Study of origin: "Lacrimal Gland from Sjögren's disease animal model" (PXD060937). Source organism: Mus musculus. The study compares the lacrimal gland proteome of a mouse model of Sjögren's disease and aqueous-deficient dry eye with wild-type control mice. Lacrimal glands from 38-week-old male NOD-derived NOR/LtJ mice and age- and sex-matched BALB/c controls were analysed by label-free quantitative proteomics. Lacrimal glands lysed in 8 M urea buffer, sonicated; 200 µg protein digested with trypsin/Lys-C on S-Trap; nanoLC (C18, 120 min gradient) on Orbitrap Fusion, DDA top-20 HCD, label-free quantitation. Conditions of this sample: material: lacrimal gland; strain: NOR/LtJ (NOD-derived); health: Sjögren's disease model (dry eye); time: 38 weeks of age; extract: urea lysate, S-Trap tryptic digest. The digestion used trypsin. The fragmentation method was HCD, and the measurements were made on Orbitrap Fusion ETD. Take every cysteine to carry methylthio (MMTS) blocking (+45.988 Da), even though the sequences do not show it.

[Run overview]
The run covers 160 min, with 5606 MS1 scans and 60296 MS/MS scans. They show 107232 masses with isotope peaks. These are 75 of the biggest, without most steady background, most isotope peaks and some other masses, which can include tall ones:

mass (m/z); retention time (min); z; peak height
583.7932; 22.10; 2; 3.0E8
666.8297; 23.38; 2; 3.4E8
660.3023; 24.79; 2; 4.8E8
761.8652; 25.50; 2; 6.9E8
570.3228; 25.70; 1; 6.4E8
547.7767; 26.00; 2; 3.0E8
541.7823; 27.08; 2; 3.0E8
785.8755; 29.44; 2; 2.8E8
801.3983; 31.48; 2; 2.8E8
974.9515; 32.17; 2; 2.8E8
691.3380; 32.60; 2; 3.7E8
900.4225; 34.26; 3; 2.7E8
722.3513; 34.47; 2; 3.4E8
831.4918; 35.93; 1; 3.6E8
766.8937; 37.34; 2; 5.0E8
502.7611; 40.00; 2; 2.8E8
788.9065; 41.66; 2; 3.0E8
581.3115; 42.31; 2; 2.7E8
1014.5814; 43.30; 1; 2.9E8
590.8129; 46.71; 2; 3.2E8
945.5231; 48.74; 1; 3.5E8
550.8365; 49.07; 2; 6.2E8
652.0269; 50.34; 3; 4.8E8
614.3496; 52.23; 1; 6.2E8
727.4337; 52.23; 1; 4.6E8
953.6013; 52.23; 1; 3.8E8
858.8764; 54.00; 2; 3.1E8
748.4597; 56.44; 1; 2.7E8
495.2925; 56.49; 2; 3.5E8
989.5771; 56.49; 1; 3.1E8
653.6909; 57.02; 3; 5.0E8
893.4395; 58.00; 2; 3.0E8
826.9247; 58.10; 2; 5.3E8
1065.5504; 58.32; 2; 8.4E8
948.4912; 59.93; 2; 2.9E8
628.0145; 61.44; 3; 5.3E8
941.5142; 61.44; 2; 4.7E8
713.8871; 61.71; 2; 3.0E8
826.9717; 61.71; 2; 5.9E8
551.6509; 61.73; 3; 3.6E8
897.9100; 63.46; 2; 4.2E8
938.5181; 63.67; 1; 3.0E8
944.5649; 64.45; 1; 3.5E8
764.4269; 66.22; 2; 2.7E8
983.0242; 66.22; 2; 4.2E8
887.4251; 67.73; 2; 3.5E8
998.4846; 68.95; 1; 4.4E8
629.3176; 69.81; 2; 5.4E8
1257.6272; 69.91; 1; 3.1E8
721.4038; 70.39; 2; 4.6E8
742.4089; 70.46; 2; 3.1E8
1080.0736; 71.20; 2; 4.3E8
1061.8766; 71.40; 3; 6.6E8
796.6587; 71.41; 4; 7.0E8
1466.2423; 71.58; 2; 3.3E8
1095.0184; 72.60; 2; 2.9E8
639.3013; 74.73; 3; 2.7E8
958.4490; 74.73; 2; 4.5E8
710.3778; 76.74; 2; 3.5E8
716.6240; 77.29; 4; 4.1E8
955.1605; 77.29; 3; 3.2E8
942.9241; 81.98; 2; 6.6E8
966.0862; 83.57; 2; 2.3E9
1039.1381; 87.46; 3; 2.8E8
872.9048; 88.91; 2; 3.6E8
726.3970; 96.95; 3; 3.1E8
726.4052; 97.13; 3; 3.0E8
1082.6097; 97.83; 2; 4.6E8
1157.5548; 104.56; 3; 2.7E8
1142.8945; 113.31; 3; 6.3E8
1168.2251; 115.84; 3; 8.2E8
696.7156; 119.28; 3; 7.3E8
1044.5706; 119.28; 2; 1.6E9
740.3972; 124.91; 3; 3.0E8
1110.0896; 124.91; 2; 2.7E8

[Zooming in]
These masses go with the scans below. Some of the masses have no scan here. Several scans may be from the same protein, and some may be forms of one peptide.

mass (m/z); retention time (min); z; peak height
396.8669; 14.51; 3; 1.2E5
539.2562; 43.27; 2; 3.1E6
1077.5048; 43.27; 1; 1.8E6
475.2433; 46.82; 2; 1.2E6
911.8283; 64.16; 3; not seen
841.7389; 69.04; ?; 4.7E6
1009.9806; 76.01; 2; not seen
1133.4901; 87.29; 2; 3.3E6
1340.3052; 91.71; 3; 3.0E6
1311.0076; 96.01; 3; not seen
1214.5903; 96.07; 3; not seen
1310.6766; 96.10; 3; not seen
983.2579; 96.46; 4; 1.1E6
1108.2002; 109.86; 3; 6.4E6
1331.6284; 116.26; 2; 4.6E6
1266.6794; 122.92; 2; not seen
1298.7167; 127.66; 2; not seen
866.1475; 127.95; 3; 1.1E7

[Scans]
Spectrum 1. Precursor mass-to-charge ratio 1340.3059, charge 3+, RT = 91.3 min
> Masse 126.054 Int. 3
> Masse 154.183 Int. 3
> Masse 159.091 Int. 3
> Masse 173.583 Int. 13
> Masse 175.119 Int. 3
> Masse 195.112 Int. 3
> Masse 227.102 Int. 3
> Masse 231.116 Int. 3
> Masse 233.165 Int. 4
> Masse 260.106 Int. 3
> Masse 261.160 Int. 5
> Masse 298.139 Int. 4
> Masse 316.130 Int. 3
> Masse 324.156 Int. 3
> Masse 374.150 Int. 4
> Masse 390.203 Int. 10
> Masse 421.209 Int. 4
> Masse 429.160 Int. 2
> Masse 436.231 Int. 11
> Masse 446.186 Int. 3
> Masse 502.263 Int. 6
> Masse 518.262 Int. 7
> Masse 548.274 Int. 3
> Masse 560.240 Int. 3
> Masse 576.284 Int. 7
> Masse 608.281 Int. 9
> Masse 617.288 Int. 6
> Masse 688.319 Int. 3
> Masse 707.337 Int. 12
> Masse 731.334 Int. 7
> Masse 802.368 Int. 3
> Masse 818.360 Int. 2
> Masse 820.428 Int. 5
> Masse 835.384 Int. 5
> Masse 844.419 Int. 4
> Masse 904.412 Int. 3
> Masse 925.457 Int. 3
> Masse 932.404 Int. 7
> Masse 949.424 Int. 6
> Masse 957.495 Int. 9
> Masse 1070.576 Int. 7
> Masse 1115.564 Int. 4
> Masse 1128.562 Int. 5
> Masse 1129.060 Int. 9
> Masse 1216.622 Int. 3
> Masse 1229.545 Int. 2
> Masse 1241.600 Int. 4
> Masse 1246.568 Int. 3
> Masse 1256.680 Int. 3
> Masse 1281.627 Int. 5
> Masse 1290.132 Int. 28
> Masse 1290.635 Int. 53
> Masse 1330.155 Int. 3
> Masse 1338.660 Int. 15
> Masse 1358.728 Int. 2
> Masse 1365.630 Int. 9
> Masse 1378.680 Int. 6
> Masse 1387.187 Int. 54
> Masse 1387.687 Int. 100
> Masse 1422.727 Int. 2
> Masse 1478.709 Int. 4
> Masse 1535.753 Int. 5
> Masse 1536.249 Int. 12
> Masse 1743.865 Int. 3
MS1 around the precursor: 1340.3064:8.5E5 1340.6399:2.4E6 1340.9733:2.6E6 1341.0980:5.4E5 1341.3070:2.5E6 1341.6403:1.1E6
Assignment: FIEWMQNPEAPPPPEPTWEEQQTSVLHLVGDNFR, probability 99%
Labelled peaks: 159.091 immonium W, 175.119 y1, 195.112 internal-PP, 227.102 internal-PE, 233.165 a2, 260.106 internal-MQ, 261.160 b2, 298.139 internal-PEA, 316.130 internal-EW, 324.156 internal-PPE, 374.150 internal-MQN, 390.203 b3, 421.209 internal-PPPE, 436.231 y3, 446.186 internal-WMQ, 518.262 internal-PPPPE, 576.284 b4, 608.281 y5, 818.360 b6-NH3, 820.428 y7, 835.384 b6, 932.404 b7-NH3, 949.424 b7, 957.495 y8, 1070.576 y9, 1128.562 y19^2, 1129.060 y19^2 isotope, 1229.545 b10-NH3, 1241.600 y21^2, 1246.568 b10, 1256.680 y11, 1281.627 y22-NH3^2, 1290.132 y22^2, 1290.635 y22^2 isotope, 1330.155 y23-NH3^2, 1338.660 y23^2, 1378.680 y24-NH3^2, 1387.187 y24^2, 1387.687 y24^2 isotope, 1478.709 y26-NH3^2, 1535.753 y27^2, 1536.249 y27^2 isotope

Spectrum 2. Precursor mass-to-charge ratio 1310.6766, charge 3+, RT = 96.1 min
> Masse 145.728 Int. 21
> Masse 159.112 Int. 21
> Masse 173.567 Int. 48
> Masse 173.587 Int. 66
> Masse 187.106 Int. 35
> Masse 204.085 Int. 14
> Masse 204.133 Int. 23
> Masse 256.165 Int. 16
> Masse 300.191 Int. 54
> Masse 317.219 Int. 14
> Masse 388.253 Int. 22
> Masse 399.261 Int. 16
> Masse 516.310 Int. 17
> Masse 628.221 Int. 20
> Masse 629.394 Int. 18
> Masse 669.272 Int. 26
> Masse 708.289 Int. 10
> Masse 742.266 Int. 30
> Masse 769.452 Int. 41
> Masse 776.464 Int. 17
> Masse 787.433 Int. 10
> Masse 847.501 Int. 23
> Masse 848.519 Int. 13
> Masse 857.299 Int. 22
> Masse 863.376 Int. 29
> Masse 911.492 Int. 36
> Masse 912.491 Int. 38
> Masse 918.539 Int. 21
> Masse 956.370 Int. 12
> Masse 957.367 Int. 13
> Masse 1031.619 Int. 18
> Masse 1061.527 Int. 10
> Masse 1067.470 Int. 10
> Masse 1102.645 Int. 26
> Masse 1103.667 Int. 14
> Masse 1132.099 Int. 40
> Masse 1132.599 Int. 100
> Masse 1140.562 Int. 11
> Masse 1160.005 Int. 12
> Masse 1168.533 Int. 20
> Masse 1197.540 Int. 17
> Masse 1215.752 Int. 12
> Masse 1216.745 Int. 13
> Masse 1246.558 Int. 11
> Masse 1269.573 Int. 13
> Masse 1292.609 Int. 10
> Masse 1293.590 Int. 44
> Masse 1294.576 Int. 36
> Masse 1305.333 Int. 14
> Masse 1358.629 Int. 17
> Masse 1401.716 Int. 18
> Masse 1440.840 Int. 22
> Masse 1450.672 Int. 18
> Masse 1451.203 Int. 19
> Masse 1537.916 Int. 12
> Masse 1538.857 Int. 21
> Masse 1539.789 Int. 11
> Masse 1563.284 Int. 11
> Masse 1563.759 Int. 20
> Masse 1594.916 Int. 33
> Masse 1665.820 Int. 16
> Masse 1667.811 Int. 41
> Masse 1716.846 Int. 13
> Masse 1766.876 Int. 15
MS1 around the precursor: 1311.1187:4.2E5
Assignment: SVLVTTGFPTHFNHEPPEETDGPPGAIALAAFLQALGK, probability 99%
Labelled peaks: 159.112 y3^2, 187.106 b2, 204.133 y2, 256.165 internal-AIA, 300.191 b3, 317.219 y3, 388.253 y4, 399.261 b4, 516.310 y5, 629.394 y6, 669.272 internal-PPEETD, 769.452 y16^2, 776.464 y7, 787.433 b8-H2O, 847.501 y8, 918.539 y9, 1031.619 y10, 1102.645 y11, 1132.099 y23^2, 1132.599 y23^2 isotope, 1168.533 b21^2, 1215.752 y12, 1216.745 y12 isotope, 1401.716 b13, 1440.840 y15, 1537.916 y16, 1563.284 y30^2, 1594.916 y17, 1667.811 b15

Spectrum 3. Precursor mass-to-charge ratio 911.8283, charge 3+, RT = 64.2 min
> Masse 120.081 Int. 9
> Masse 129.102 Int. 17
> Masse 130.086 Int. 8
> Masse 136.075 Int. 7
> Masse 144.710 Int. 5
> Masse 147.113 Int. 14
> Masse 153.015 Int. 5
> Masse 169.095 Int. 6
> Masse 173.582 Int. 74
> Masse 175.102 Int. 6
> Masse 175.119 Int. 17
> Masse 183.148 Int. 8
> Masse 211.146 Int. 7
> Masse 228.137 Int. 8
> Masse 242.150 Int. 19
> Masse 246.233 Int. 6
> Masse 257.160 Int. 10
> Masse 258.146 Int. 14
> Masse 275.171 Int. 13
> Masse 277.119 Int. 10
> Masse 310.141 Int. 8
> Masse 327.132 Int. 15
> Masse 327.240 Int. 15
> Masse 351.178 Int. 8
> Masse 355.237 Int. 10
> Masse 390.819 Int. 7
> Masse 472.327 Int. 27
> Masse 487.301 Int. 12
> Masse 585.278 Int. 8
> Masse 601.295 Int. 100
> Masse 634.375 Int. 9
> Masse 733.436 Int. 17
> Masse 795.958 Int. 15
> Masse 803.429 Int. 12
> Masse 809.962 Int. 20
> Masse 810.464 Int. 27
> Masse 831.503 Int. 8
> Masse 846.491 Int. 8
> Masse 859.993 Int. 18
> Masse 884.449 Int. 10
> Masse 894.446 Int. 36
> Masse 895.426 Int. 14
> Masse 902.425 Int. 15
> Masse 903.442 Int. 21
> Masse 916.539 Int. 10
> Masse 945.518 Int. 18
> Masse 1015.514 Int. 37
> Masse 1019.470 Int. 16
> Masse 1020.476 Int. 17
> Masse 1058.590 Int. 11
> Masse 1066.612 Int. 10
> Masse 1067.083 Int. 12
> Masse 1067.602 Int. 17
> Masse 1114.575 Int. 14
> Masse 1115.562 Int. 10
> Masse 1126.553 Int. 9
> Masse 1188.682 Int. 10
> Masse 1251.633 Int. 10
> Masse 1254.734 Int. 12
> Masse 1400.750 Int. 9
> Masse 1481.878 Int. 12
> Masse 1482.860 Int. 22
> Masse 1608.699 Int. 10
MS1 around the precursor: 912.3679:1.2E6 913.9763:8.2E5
Assignment: LAGLLQHPDPIVINHVISVDPNDQK selected as M+1, probability 85% or LAGLLQHPDPIVIN[Deamidated]HVISVDPNDQK, probability 5%
Deamidation and a 13C precursor both add about 1 Da.
Labelled peaks for the first candidate: 129.102 y1-H2O, 130.086 y1-NH3, 147.113 y1, 242.150 b3, 257.160 y2-H2O, 258.146 y2-NH3, 275.171 y2, 310.141 internal-PDP, 327.132 internal-DPN, 327.240 a4, 351.178 internal-NHV, 355.237 b4, 601.295 y5, 733.436 b7, 809.962 b15^2, 810.464 b15^2 isotope, 902.425 y8, 945.518 b9, 1015.514 y9, 1066.612 b20^2, 1114.575 y10, 1251.633 y11, 1254.734 b12

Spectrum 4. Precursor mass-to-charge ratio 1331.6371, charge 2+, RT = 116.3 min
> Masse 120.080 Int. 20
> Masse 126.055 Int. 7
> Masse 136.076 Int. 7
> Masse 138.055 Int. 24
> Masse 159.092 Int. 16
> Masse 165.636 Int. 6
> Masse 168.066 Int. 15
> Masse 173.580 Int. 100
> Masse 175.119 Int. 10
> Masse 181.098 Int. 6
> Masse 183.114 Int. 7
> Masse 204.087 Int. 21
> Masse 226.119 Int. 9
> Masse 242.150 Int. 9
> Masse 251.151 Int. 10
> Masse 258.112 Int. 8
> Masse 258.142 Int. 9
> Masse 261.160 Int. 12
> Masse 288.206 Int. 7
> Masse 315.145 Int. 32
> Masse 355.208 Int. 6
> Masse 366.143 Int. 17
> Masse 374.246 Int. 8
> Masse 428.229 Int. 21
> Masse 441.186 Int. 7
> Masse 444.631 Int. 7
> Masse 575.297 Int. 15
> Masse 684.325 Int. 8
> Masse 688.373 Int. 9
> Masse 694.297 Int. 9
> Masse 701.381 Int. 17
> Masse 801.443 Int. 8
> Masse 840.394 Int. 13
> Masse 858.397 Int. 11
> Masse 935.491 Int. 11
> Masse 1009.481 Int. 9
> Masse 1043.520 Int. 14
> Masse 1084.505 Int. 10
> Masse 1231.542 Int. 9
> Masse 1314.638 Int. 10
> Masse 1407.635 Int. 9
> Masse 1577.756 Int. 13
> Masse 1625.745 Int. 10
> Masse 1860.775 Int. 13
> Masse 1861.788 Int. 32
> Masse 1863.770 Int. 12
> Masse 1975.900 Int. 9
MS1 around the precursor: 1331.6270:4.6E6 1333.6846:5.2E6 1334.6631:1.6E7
Assignment: WQLFILPTWMDFQDMEYIER selected as M+1, probability 70% or WQLFILPTWMDFQ[Deamidated]DMEYIER, probability 5% or none of these, probability 25%
Deamidation and a 13C precursor both add about 1 Da.
Labelled peaks for the first candidate: 120.080 immonium F, 136.076 immonium Y, 159.092 immonium W, 175.119 y1, 315.145 b2, 374.246 internal-LFI, 428.229 b3, 575.297 b4, 688.373 b5, 840.394 y6, 1860.775 y14, 1861.788 y14 isotope

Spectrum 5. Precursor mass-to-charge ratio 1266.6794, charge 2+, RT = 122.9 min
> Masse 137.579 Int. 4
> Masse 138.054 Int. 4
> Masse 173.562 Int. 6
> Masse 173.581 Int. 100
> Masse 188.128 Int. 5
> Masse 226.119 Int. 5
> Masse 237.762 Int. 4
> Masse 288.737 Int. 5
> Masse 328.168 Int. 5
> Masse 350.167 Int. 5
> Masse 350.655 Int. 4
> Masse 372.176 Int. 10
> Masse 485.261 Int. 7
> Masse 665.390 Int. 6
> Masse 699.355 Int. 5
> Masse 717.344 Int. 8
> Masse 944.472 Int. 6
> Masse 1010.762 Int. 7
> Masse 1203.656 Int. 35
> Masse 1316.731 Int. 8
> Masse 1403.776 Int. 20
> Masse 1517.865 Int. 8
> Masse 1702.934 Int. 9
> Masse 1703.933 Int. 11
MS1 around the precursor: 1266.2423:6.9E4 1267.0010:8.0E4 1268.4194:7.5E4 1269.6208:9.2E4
Assignment: MTLEELLGEISLPEAQLYELLK, probability 90%
Labelled peaks: 328.168 b3-H2O, 372.176 internal-LEE, 485.261 internal-LEEL, 665.390 y5, 717.344 b6, 1203.656 y10, 1316.731 y11, 1403.776 y12, 1702.934 y15, 1703.933 y15 isotope

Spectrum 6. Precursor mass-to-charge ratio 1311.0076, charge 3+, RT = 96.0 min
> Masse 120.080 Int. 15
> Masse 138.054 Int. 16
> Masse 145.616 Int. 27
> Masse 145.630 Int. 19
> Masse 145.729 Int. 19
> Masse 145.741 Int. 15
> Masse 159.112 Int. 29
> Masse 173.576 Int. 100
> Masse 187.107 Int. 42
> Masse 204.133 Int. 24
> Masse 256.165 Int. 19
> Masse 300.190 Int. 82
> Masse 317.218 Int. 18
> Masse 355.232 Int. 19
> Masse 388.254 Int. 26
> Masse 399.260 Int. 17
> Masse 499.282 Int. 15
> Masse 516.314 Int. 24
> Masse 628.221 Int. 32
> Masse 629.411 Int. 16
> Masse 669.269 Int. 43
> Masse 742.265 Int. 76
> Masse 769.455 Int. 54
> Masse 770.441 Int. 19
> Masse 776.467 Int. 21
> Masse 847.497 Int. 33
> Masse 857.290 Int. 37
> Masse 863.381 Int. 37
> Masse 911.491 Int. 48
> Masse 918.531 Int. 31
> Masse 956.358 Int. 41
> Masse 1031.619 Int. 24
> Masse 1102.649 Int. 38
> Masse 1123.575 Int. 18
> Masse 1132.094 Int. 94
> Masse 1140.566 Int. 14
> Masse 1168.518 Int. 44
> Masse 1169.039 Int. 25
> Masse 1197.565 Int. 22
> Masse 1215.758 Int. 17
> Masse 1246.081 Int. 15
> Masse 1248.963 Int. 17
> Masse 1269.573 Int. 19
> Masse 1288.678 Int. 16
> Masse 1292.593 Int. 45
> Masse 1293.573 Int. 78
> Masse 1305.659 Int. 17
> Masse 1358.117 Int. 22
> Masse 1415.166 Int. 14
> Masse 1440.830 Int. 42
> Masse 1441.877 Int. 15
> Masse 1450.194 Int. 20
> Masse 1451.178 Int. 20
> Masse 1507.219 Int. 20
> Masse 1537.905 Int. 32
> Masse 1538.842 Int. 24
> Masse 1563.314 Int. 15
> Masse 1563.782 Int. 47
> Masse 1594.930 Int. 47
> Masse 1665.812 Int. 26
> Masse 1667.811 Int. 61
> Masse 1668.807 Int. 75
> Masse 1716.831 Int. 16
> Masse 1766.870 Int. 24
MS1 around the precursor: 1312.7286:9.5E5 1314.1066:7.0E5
Relative to scan 2, the neutral mass is about 0.99 Da heavier. Shared peaks include that scan's y10, y11, y12, y15, y16, y16^2, y17 and y23^2. Moved by the same mass, divided by the ion's charge: scan 2's b15 to 1668.807, b21^2 to 1169.039, y30^2 to 1563.782.
Assignment: SVLVTTGFPTHFN[Deamidated]HEPPEETDGPPGAIALAAFLQALGK, probability 70% or none of these, probability 30%
Labelled peaks: 120.080 immonium F, 159.112 y3^2, 187.107 b2, 204.133 y2, 256.165 internal-AIA, 300.190 b3, 317.218 y3, 388.254 y4, 399.260 b4, 499.282 y5-NH3, 516.314 y5, 669.269 internal-PPEETD, 769.455 y16^2, 776.467 y7, 847.497 y8, 918.531 y9, 1031.619 y10, 1102.649 y11, 1123.575 y23-NH3^2, 1132.094 y23^2, 1169.039 b21^2, 1197.565 b22^2, 1215.758 y12, 1246.081 b23^2, 1248.963 y36^3, 1415.166 b27^2, 1440.830 y15, 1507.219 b29^2, 1537.905 y16, 1563.782 y30^2, 1594.930 y17, 1665.812 y32^2, 1668.807 b15, 1766.870 y34^2

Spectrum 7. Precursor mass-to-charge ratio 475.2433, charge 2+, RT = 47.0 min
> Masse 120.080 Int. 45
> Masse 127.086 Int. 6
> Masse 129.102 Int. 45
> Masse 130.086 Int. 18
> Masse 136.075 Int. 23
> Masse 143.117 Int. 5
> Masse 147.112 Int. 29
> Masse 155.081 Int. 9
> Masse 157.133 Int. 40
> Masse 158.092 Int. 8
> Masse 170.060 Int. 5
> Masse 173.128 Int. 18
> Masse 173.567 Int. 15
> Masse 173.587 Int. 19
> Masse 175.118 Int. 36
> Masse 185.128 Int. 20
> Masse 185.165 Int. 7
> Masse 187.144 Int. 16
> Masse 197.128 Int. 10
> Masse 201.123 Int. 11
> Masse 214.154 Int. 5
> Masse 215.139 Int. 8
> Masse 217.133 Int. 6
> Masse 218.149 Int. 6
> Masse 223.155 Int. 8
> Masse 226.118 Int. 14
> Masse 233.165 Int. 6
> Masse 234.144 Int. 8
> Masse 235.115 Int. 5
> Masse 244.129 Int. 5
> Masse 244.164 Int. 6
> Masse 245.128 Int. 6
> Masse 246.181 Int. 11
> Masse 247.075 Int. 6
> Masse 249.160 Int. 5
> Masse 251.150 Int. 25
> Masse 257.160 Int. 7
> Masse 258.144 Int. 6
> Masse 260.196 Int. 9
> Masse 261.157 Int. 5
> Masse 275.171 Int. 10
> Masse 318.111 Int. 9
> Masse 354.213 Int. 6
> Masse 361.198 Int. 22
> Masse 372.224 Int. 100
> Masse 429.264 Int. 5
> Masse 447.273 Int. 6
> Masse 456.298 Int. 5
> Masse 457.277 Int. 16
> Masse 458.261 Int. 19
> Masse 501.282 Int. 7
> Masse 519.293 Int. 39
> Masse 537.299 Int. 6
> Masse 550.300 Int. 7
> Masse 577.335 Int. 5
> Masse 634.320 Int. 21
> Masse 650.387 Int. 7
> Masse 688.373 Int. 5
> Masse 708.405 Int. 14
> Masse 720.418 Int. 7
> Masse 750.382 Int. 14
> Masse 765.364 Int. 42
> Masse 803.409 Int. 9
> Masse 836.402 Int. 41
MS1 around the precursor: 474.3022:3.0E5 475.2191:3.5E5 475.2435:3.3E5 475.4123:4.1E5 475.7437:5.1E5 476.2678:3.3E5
Assignment: IAMDFPGAK, probability 99%
Labelled peaks: 120.080 immonium F, 127.086 internal-PG-CO, 129.102 y1-H2O, 130.086 y1-NH3, 147.112 y1, 155.081 internal-PG, 157.133 a2, 185.128 b2, 201.123 y2-NH3, 217.133 internal-FP-CO, 218.149 y2, 226.118 internal-PGA, 245.128 internal-FP, 247.075 internal-MD, 257.160 y3-H2O, 258.144 y3-NH3, 275.171 y3, 318.111 internal-AMD, 354.213 y4-H2O, 372.224 y4, 519.293 y5, 634.320 y6, 765.364 y7, 836.402 y8

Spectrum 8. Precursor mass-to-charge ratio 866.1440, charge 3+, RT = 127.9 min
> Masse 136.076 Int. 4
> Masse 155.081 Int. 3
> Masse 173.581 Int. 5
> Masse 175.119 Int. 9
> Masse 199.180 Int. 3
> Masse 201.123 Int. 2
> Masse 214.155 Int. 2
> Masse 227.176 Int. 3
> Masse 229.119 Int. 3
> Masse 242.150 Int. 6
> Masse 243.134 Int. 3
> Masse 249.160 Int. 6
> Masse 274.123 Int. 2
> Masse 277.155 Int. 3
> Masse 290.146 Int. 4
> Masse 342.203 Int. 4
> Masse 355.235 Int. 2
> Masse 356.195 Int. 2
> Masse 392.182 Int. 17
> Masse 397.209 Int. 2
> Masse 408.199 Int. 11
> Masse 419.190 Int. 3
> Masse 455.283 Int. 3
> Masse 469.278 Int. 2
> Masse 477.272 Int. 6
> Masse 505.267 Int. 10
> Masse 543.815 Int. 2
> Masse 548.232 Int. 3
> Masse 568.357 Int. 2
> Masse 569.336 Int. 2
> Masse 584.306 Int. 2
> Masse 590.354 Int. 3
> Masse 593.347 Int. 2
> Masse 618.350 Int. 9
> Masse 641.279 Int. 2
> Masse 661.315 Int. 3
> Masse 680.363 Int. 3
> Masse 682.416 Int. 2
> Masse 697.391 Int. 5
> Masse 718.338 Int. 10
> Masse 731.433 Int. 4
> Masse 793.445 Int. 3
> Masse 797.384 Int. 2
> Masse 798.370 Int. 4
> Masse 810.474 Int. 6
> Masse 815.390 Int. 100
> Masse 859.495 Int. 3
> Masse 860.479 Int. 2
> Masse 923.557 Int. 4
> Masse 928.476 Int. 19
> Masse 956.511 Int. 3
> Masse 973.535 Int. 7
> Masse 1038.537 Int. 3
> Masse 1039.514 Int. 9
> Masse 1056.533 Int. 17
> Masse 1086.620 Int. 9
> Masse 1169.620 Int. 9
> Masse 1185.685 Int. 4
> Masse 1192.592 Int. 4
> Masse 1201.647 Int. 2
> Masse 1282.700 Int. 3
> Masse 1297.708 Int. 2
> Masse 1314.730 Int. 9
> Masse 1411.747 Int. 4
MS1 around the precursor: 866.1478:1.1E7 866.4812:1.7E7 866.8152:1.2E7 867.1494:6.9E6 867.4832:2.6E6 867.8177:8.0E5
Assignment: LYDIILQNLVELLQLPGLEEDR, probability 99%
Labelled peaks: 136.076 immonium Y, 155.081 internal-PG, 175.119 y1, 199.180 internal-II-CO, 201.123 internal-DI-CO, 214.155 internal-LQ-CO, 227.176 internal-II, 229.119 internal-DI, 242.150 internal-LQ, 243.134 internal-EL, 249.160 a2, 277.155 b2, 290.146 y2, 342.203 internal-DII, 355.235 internal-ILQ, 356.195 internal-LQN, 392.182 b3, 397.209 internal-PGLE, 408.199 y7^2, 419.190 y3, 469.278 internal-ILQN, 477.272 a4, 505.267 b4, 548.232 y4, 590.354 a5, 618.350 b5, 641.279 internal-PGLEED, 661.315 y5, 718.338 y6, 731.433 b6, 797.384 y7-H2O, 798.370 y7-NH3, 815.390 y7, 859.495 b7, 860.479 parent-NH3^3, 928.476 y8, 956.511 b8-NH3, 973.535 b8, 1039.514 y9-NH3, 1056.533 y9, 1086.620 b9, 1169.620 y10, 1185.685 b10, 1282.700 y11, 1297.708 b11-NH3, 1314.730 b11, 1411.747 y12

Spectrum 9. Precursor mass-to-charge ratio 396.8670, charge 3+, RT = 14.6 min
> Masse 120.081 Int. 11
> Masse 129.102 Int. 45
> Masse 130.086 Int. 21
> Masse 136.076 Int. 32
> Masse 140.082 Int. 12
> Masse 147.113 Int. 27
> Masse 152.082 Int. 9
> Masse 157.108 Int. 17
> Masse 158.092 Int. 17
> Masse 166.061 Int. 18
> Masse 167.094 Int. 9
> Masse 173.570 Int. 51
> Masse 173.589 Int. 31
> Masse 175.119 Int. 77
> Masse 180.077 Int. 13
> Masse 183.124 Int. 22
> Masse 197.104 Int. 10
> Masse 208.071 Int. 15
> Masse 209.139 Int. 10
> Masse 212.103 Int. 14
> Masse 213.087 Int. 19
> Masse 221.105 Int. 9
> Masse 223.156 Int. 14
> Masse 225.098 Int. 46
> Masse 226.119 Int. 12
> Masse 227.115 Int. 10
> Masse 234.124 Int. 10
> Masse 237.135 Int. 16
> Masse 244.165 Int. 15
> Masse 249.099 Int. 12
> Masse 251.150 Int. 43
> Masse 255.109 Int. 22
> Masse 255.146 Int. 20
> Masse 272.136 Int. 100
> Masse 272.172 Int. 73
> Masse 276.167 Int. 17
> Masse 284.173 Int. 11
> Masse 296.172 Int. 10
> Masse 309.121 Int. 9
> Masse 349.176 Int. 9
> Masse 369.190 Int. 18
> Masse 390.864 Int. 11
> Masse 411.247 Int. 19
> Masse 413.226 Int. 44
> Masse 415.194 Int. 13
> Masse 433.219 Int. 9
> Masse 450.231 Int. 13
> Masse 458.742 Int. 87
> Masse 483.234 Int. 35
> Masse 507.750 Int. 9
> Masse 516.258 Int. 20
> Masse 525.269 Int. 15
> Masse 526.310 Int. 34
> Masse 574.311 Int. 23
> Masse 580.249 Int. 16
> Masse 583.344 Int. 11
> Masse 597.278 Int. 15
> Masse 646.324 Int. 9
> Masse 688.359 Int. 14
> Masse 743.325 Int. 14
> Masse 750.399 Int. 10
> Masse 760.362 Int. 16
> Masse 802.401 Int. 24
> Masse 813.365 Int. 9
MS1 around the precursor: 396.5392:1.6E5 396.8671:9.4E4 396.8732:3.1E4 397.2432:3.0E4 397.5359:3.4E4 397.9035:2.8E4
Assignment: SHVDSHLHTR, probability 99%
Labelled peaks: 157.108 y1-H2O, 158.092 y1-NH3, 175.119 y1, 197.104 a2, 225.098 b2, 255.146 y4-NH3^2, 276.167 y2, 296.172 a3, 390.864 parent-H2O^3, 413.226 y3, 433.219 y7^2, 526.310 y4, 750.399 y6

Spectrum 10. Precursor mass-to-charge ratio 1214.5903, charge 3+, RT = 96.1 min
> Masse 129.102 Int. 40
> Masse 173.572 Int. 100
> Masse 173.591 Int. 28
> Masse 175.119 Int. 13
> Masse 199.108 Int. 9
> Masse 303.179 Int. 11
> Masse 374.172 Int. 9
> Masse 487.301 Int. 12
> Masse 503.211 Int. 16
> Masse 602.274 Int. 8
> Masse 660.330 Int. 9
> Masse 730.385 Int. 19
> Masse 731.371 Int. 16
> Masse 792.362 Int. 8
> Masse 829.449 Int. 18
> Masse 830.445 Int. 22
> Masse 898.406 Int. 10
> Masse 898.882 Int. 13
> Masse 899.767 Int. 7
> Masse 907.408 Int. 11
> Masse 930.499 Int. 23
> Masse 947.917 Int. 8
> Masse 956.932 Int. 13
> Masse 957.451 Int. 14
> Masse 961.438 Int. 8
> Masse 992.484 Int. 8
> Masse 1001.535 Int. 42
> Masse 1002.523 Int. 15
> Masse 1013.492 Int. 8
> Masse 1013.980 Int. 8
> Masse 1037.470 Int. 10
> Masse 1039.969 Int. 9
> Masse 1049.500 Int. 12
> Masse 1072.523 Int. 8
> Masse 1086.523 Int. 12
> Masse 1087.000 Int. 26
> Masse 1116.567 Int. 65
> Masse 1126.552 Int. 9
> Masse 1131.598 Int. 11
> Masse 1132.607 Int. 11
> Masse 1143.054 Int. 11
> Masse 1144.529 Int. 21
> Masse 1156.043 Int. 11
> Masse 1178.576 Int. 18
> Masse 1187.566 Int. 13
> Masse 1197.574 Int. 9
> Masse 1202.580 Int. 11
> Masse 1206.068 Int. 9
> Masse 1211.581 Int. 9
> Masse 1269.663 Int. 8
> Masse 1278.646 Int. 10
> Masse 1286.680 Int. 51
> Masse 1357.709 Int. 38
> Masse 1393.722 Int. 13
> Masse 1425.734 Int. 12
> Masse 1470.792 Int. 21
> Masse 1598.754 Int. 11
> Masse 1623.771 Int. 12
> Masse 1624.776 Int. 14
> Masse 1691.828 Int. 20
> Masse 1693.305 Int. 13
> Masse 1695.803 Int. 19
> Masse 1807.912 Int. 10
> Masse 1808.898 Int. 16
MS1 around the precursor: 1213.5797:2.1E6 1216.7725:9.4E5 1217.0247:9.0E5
Assignment: MKPEFESAAEVLHGDAESSGVLAAVDATVNEALAGR, probability 90%
Labelled peaks: 175.119 y1, 303.179 y3, 374.172 internal-PEF, 487.301 y5, 503.211 internal-PEFE, 730.385 y7, 829.449 y8, 930.499 y9, 1001.535 y10, 1116.567 y11, 1143.054 b22^2, 1178.576 b23^2, 1269.663 y13-NH3, 1286.680 y13, 1357.709 y14, 1470.792 y15, 1623.771 b15-H2O, 1624.776 b15-H2O isotope, 1691.828 y34^2

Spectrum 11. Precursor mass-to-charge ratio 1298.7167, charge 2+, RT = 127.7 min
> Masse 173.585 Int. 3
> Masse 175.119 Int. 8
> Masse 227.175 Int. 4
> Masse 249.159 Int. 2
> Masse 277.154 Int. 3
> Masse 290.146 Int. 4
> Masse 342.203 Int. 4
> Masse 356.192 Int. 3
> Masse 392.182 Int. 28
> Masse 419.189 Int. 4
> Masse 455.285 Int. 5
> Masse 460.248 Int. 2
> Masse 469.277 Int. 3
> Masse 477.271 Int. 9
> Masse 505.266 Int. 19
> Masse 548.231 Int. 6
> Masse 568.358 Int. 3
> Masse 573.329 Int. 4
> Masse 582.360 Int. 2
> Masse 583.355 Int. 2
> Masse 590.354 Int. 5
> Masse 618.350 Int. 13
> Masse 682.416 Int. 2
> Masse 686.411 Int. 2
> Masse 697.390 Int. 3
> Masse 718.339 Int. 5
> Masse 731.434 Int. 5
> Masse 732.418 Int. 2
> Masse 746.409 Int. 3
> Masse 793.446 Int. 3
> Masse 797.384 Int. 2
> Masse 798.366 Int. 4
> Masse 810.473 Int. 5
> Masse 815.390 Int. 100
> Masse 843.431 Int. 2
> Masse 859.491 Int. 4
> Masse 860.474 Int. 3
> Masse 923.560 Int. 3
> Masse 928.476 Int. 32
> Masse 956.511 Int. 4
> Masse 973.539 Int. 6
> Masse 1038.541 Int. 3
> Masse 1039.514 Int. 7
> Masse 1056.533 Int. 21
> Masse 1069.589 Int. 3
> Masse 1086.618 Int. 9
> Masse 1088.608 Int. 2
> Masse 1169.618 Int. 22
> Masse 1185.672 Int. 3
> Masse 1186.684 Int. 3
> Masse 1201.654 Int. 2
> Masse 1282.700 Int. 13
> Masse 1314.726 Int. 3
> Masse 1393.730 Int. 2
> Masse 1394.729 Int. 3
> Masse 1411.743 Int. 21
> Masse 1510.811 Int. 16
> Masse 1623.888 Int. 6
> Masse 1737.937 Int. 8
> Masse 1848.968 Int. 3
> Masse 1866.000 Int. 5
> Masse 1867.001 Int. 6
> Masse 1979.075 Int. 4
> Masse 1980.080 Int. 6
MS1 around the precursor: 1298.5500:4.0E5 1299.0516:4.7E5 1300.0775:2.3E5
The same neutral mass as scan 8, at another charge and at about the same time. Shared peaks include scan 8's y4, y6, y7, y8, y9, y10, y11 and y12.
Assignment: LYDIILQNLVELLQLPGLEEDR, probability 99%
Labelled peaks: 175.119 y1, 227.175 internal-II, 249.159 a2, 277.154 b2, 290.146 y2, 342.203 internal-DII, 356.192 internal-LQN, 392.182 b3, 419.189 y3, 455.285 internal-DIIL, 469.277 internal-ILQN, 477.271 a4, 505.266 b4, 548.231 y4, 590.354 a5, 618.350 b5, 718.339 y6, 731.434 b6, 797.384 y7-H2O, 798.366 y7-NH3, 815.390 y7, 859.491 b7, 860.474 y15-H2O^2, 928.476 y8, 956.511 b8-NH3, 973.539 b8, 1039.514 y9-NH3, 1056.533 y9, 1069.589 b9-NH3, 1086.618 b9, 1169.618 y10, 1282.700 y11, 1314.726 b11, 1393.730 y12-H2O, 1394.729 y12-NH3, 1411.743 y12, 1510.811 y13, 1623.888 y14, 1737.937 y15, 1848.968 y16-NH3, 1866.000 y16, 1867.001 y16 isotope, 1979.075 y17, 1980.080 y17 isotope

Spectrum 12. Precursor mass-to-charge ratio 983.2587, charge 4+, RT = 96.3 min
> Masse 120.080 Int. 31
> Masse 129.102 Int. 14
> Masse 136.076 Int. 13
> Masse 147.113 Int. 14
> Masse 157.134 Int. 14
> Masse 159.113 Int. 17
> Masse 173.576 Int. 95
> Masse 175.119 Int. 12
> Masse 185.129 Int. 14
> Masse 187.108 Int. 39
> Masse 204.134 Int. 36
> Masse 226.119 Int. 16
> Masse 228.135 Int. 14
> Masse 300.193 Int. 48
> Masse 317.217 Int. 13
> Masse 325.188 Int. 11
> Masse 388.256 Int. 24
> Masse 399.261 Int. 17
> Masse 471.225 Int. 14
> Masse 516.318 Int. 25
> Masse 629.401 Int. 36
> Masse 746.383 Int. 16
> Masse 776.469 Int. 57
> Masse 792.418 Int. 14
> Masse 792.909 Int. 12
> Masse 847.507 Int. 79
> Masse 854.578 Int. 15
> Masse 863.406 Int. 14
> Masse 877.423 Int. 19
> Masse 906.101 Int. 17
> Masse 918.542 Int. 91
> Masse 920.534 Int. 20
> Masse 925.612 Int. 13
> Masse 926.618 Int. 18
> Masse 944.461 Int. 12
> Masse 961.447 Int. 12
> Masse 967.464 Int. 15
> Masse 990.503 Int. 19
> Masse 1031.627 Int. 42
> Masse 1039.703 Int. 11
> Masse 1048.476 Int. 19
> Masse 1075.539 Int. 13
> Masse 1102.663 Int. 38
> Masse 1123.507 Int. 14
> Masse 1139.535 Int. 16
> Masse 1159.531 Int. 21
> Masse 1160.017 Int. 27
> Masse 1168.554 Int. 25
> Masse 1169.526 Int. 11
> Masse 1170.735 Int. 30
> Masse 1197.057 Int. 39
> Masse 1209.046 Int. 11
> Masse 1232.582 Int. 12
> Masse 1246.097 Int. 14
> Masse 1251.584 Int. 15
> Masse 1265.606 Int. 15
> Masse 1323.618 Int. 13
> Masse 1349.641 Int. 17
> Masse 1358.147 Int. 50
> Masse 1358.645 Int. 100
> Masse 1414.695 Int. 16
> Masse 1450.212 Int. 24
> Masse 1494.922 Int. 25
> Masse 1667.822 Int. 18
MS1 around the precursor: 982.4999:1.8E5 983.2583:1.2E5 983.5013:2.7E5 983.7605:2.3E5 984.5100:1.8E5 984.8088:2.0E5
The same neutral mass as scan 2, at another charge and at about the same time. Shared peaks include that scan's y4, y5, y6, y7, y8, y9, y10 and y11.
Assignment: SVLVTTGFPTHFNHEPPEETDGPPGAIALAAFLQALGK, probability 90%
Labelled peaks: 120.080 immonium F, 129.102 y1-H2O, 147.113 y1, 157.134 internal-AI-CO, 159.113 y3^2, 185.129 internal-AI, 187.108 b2, 204.134 y2, 226.119 internal-PGA, 300.193 b3, 317.217 y3, 388.256 y4, 399.261 b4, 516.318 y5, 629.401 y6, 776.469 y7, 847.507 y8, 918.542 y9, 1031.627 y10, 1102.663 y11, 1159.531 b21-H2O^2, 1168.554 b21^2, 1197.057 b22^2, 1349.641 b26-NH3^2, 1358.147 b26^2, 1358.645 b26^2 isotope, 1414.695 b27^2, 1450.212 b28^2, 1667.822 b15

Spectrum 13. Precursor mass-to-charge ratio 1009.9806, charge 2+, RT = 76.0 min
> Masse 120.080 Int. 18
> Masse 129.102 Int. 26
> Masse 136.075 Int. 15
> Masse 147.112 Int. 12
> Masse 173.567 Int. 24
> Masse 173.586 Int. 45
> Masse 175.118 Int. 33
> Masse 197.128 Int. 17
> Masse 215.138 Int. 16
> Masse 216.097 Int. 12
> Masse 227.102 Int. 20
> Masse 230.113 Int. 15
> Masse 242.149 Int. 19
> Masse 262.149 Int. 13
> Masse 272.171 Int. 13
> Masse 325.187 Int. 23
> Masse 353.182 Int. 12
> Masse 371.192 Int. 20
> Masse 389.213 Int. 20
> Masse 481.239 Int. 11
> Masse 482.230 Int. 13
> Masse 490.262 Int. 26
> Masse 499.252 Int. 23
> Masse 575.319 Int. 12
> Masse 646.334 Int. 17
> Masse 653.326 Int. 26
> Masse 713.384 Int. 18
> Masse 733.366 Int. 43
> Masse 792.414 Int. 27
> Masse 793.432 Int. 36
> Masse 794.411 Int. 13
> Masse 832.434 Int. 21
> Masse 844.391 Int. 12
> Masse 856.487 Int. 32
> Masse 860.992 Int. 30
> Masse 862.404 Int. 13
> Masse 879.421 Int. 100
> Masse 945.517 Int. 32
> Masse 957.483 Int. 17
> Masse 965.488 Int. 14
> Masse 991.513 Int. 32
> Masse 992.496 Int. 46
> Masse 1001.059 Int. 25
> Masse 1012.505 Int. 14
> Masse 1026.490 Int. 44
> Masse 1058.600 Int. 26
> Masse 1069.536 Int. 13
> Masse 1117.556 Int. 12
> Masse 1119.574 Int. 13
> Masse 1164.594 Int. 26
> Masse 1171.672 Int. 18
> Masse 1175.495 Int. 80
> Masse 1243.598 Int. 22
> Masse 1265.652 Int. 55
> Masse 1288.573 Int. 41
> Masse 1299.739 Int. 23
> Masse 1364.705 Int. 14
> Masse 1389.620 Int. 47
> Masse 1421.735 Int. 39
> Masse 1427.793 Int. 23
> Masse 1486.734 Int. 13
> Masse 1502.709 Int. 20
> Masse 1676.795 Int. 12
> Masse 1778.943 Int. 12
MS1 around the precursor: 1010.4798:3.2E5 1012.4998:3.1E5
Assignment: ITQSSLTICFPEYTGANK, probability 99%
Labelled peaks: 120.080 immonium F, 129.102 y1-H2O, 136.075 immonium Y, 147.112 y1, 197.128 b2-H2O, 215.138 b2, 230.113 internal-TGA, 325.187 b3-H2O, 389.213 y4, 490.262 y5, 499.252 b5-H2O, 653.326 y6, 713.384 b7-H2O, 862.404 y8-NH3, 879.421 y8, 1026.490 y9, 1175.495 y10, 1288.573 y11, 1389.620 y12, 1502.709 y13
Likely also present: QLGPPVQQIILVSPMGVSR (2+, m/z 1010.07): 175.118 y1, 242.149 b2, 262.149 y2, 646.334 y6, 733.366 y7, 832.434 y8, 945.517 y9, 1058.600 y10, 1299.739 y12

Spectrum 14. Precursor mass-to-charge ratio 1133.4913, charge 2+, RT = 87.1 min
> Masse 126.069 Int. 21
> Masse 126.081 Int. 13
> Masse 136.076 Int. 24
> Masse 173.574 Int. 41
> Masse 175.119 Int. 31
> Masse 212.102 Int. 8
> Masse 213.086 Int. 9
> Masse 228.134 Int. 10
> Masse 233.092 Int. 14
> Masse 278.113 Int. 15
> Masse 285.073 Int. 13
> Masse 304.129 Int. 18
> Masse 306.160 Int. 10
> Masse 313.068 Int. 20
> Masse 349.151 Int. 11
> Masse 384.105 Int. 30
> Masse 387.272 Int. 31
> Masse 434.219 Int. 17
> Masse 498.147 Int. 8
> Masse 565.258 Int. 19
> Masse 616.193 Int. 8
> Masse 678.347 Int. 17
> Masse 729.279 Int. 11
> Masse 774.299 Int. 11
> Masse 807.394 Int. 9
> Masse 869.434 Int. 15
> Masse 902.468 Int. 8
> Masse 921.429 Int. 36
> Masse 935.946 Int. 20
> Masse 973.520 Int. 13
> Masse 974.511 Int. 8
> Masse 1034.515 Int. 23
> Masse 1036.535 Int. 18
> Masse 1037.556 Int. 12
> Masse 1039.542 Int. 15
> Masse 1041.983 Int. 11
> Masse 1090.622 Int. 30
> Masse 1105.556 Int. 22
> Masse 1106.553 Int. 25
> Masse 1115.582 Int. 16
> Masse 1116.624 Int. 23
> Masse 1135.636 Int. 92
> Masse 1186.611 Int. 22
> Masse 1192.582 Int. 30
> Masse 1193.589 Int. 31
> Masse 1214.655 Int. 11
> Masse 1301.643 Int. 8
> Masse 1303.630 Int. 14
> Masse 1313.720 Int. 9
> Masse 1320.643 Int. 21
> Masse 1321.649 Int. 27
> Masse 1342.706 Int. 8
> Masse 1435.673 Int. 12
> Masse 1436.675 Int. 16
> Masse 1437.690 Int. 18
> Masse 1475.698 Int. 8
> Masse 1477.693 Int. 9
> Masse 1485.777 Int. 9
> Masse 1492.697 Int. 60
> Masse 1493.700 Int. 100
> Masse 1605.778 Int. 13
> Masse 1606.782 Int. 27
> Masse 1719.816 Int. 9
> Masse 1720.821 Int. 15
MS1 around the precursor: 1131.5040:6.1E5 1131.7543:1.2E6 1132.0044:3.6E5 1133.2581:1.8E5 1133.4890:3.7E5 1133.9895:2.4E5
Assignment: YCAYNIGDQSAINELMQMR, probability 99%
Labelled peaks: 136.076 immonium Y, 175.119 y1, 285.073 a2, 306.160 y2, 313.068 b2, 349.151 internal-AYN, 384.105 b3, 434.219 y3, 498.147 internal-CAYN, 565.258 y4, 678.347 y5, 774.299 b6, 807.394 y6, 921.429 y7, 1034.515 y8, 1105.556 y9, 1106.553 y9 isotope, 1192.582 y10, 1193.589 y10 isotope, 1303.630 y11-NH3, 1320.643 y11, 1321.649 y11 isotope, 1435.673 y12, 1436.675 y12 isotope, 1437.690 y12 2nd isotope, 1492.697 y13, 1493.700 y13 isotope, 1605.778 y14, 1719.816 y15, 1720.821 y15 isotope

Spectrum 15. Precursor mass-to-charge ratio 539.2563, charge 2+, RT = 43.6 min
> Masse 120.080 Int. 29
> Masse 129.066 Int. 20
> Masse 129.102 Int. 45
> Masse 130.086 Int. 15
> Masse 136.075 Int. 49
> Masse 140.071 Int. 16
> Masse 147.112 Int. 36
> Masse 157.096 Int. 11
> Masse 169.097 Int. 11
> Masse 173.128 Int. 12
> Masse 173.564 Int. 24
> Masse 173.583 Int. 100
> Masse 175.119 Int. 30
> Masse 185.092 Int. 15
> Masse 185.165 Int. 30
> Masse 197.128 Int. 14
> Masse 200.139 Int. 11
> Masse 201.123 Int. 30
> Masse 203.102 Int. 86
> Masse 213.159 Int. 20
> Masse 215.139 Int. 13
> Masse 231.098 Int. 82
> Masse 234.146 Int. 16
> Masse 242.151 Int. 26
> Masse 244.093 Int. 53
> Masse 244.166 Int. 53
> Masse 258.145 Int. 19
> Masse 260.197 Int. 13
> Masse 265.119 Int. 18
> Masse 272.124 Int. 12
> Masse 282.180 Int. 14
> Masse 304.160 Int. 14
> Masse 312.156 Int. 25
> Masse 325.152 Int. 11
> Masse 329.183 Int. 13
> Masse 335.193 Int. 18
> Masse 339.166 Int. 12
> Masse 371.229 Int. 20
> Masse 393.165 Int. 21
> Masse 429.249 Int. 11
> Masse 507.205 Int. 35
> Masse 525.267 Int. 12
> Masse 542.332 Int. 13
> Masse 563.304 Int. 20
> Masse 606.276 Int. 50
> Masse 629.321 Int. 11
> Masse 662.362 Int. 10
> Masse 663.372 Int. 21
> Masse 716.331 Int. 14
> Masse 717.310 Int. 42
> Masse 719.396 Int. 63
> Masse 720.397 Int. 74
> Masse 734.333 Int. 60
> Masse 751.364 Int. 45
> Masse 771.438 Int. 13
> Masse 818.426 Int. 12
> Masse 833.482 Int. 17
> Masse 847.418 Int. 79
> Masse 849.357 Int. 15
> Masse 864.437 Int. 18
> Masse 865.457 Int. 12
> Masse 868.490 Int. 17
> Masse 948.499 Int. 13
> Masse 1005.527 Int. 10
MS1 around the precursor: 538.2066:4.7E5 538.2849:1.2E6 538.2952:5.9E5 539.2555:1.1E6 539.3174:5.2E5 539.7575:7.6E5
Assignment: TEIQVNCPK, probability 99%
Labelled peaks: 129.102 y1-H2O, 130.086 y1-NH3, 147.112 y1, 203.102 a2, 231.098 b2, 244.166 y2, 393.165 y3, 507.205 y4, 606.276 y5, 717.310 y6-NH3, 734.333 y6, 847.418 y7
Likely also present: AGDLGVDLTSK (2+, m/z 538.28): 129.066 b2, 234.146 y2, 244.093 b3, 335.193 y3, 563.304 y5, 719.396 y7

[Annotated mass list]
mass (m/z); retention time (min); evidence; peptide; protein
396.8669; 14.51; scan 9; SHVDSHLHTR; Amt
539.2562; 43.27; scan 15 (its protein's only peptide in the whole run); TEIQVNCPK; Sypl1 (rests on one peptide)
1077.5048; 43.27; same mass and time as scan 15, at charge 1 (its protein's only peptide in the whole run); TEIQVNCPK; Sypl1 (rests on one peptide)
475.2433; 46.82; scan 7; IAMDFPGAK; Amt
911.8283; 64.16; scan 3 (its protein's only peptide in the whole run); LAGLLQHPDPIVINHVISVDPNDQK selected as M+1; Smarcd2 (rests on one peptide)
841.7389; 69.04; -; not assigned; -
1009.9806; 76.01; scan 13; ITQSSLTICFPEYTGANK; Gnai2
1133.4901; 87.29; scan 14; YCAYNIGDQSAINELMQMR; Srp68
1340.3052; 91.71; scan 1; FIEWMQNPEAPPPPEPTWEEQQTSVLHLVGDNFR; Pdia5
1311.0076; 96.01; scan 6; SVLVTTGFPTHFN[Deamidated]HEPPEETDGPPGAIALAAFLQALGK (uncertain); Dglucy, if the peptide is right
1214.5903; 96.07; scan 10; MKPEFESAAEVLHGDAESSGVLAAVDATVNEALAGR; Pdia5
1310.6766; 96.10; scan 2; SVLVTTGFPTHFNHEPPEETDGPPGAIALAAFLQALGK; Dglucy
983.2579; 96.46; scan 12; SVLVTTGFPTHFNHEPPEETDGPPGAIALAAFLQALGK; Dglucy
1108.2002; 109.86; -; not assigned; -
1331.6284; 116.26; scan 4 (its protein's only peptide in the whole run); WQLFILPTWMDFQDMEYIER selected as M+1 (uncertain); Zc3hav1, if the peptide is right (rests on one peptide)
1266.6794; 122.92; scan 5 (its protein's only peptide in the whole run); MTLEELLGEISLPEAQLYELLK; Zc3hav1 (rests on one peptide)
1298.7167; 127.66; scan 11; LYDIILQNLVELLQLPGLEEDR; Srp68
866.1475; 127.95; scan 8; LYDIILQNLVELLQLPGLEEDR; Srp68

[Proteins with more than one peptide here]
- Scans 1 and 10: 2 peptides of Protein disulfide-isomerase A5 (Pdia5, Q921X9). These scans cover residues 309-344 and 373-406 of its 517 residues.
- Scans 7 and 9: 2 peptides of Aminomethyltransferase, mitochondrial (Amt, Q8CFA2). These scans cover residues 64-73 and 298-306 of its 403 residues.
- Scans 8, 11 and 14: 2 peptides of Signal recognition particle subunit SRP68 (Srp68, Q8BMA6). These scans cover residues 245-263 and 426-447 of its 625 residues.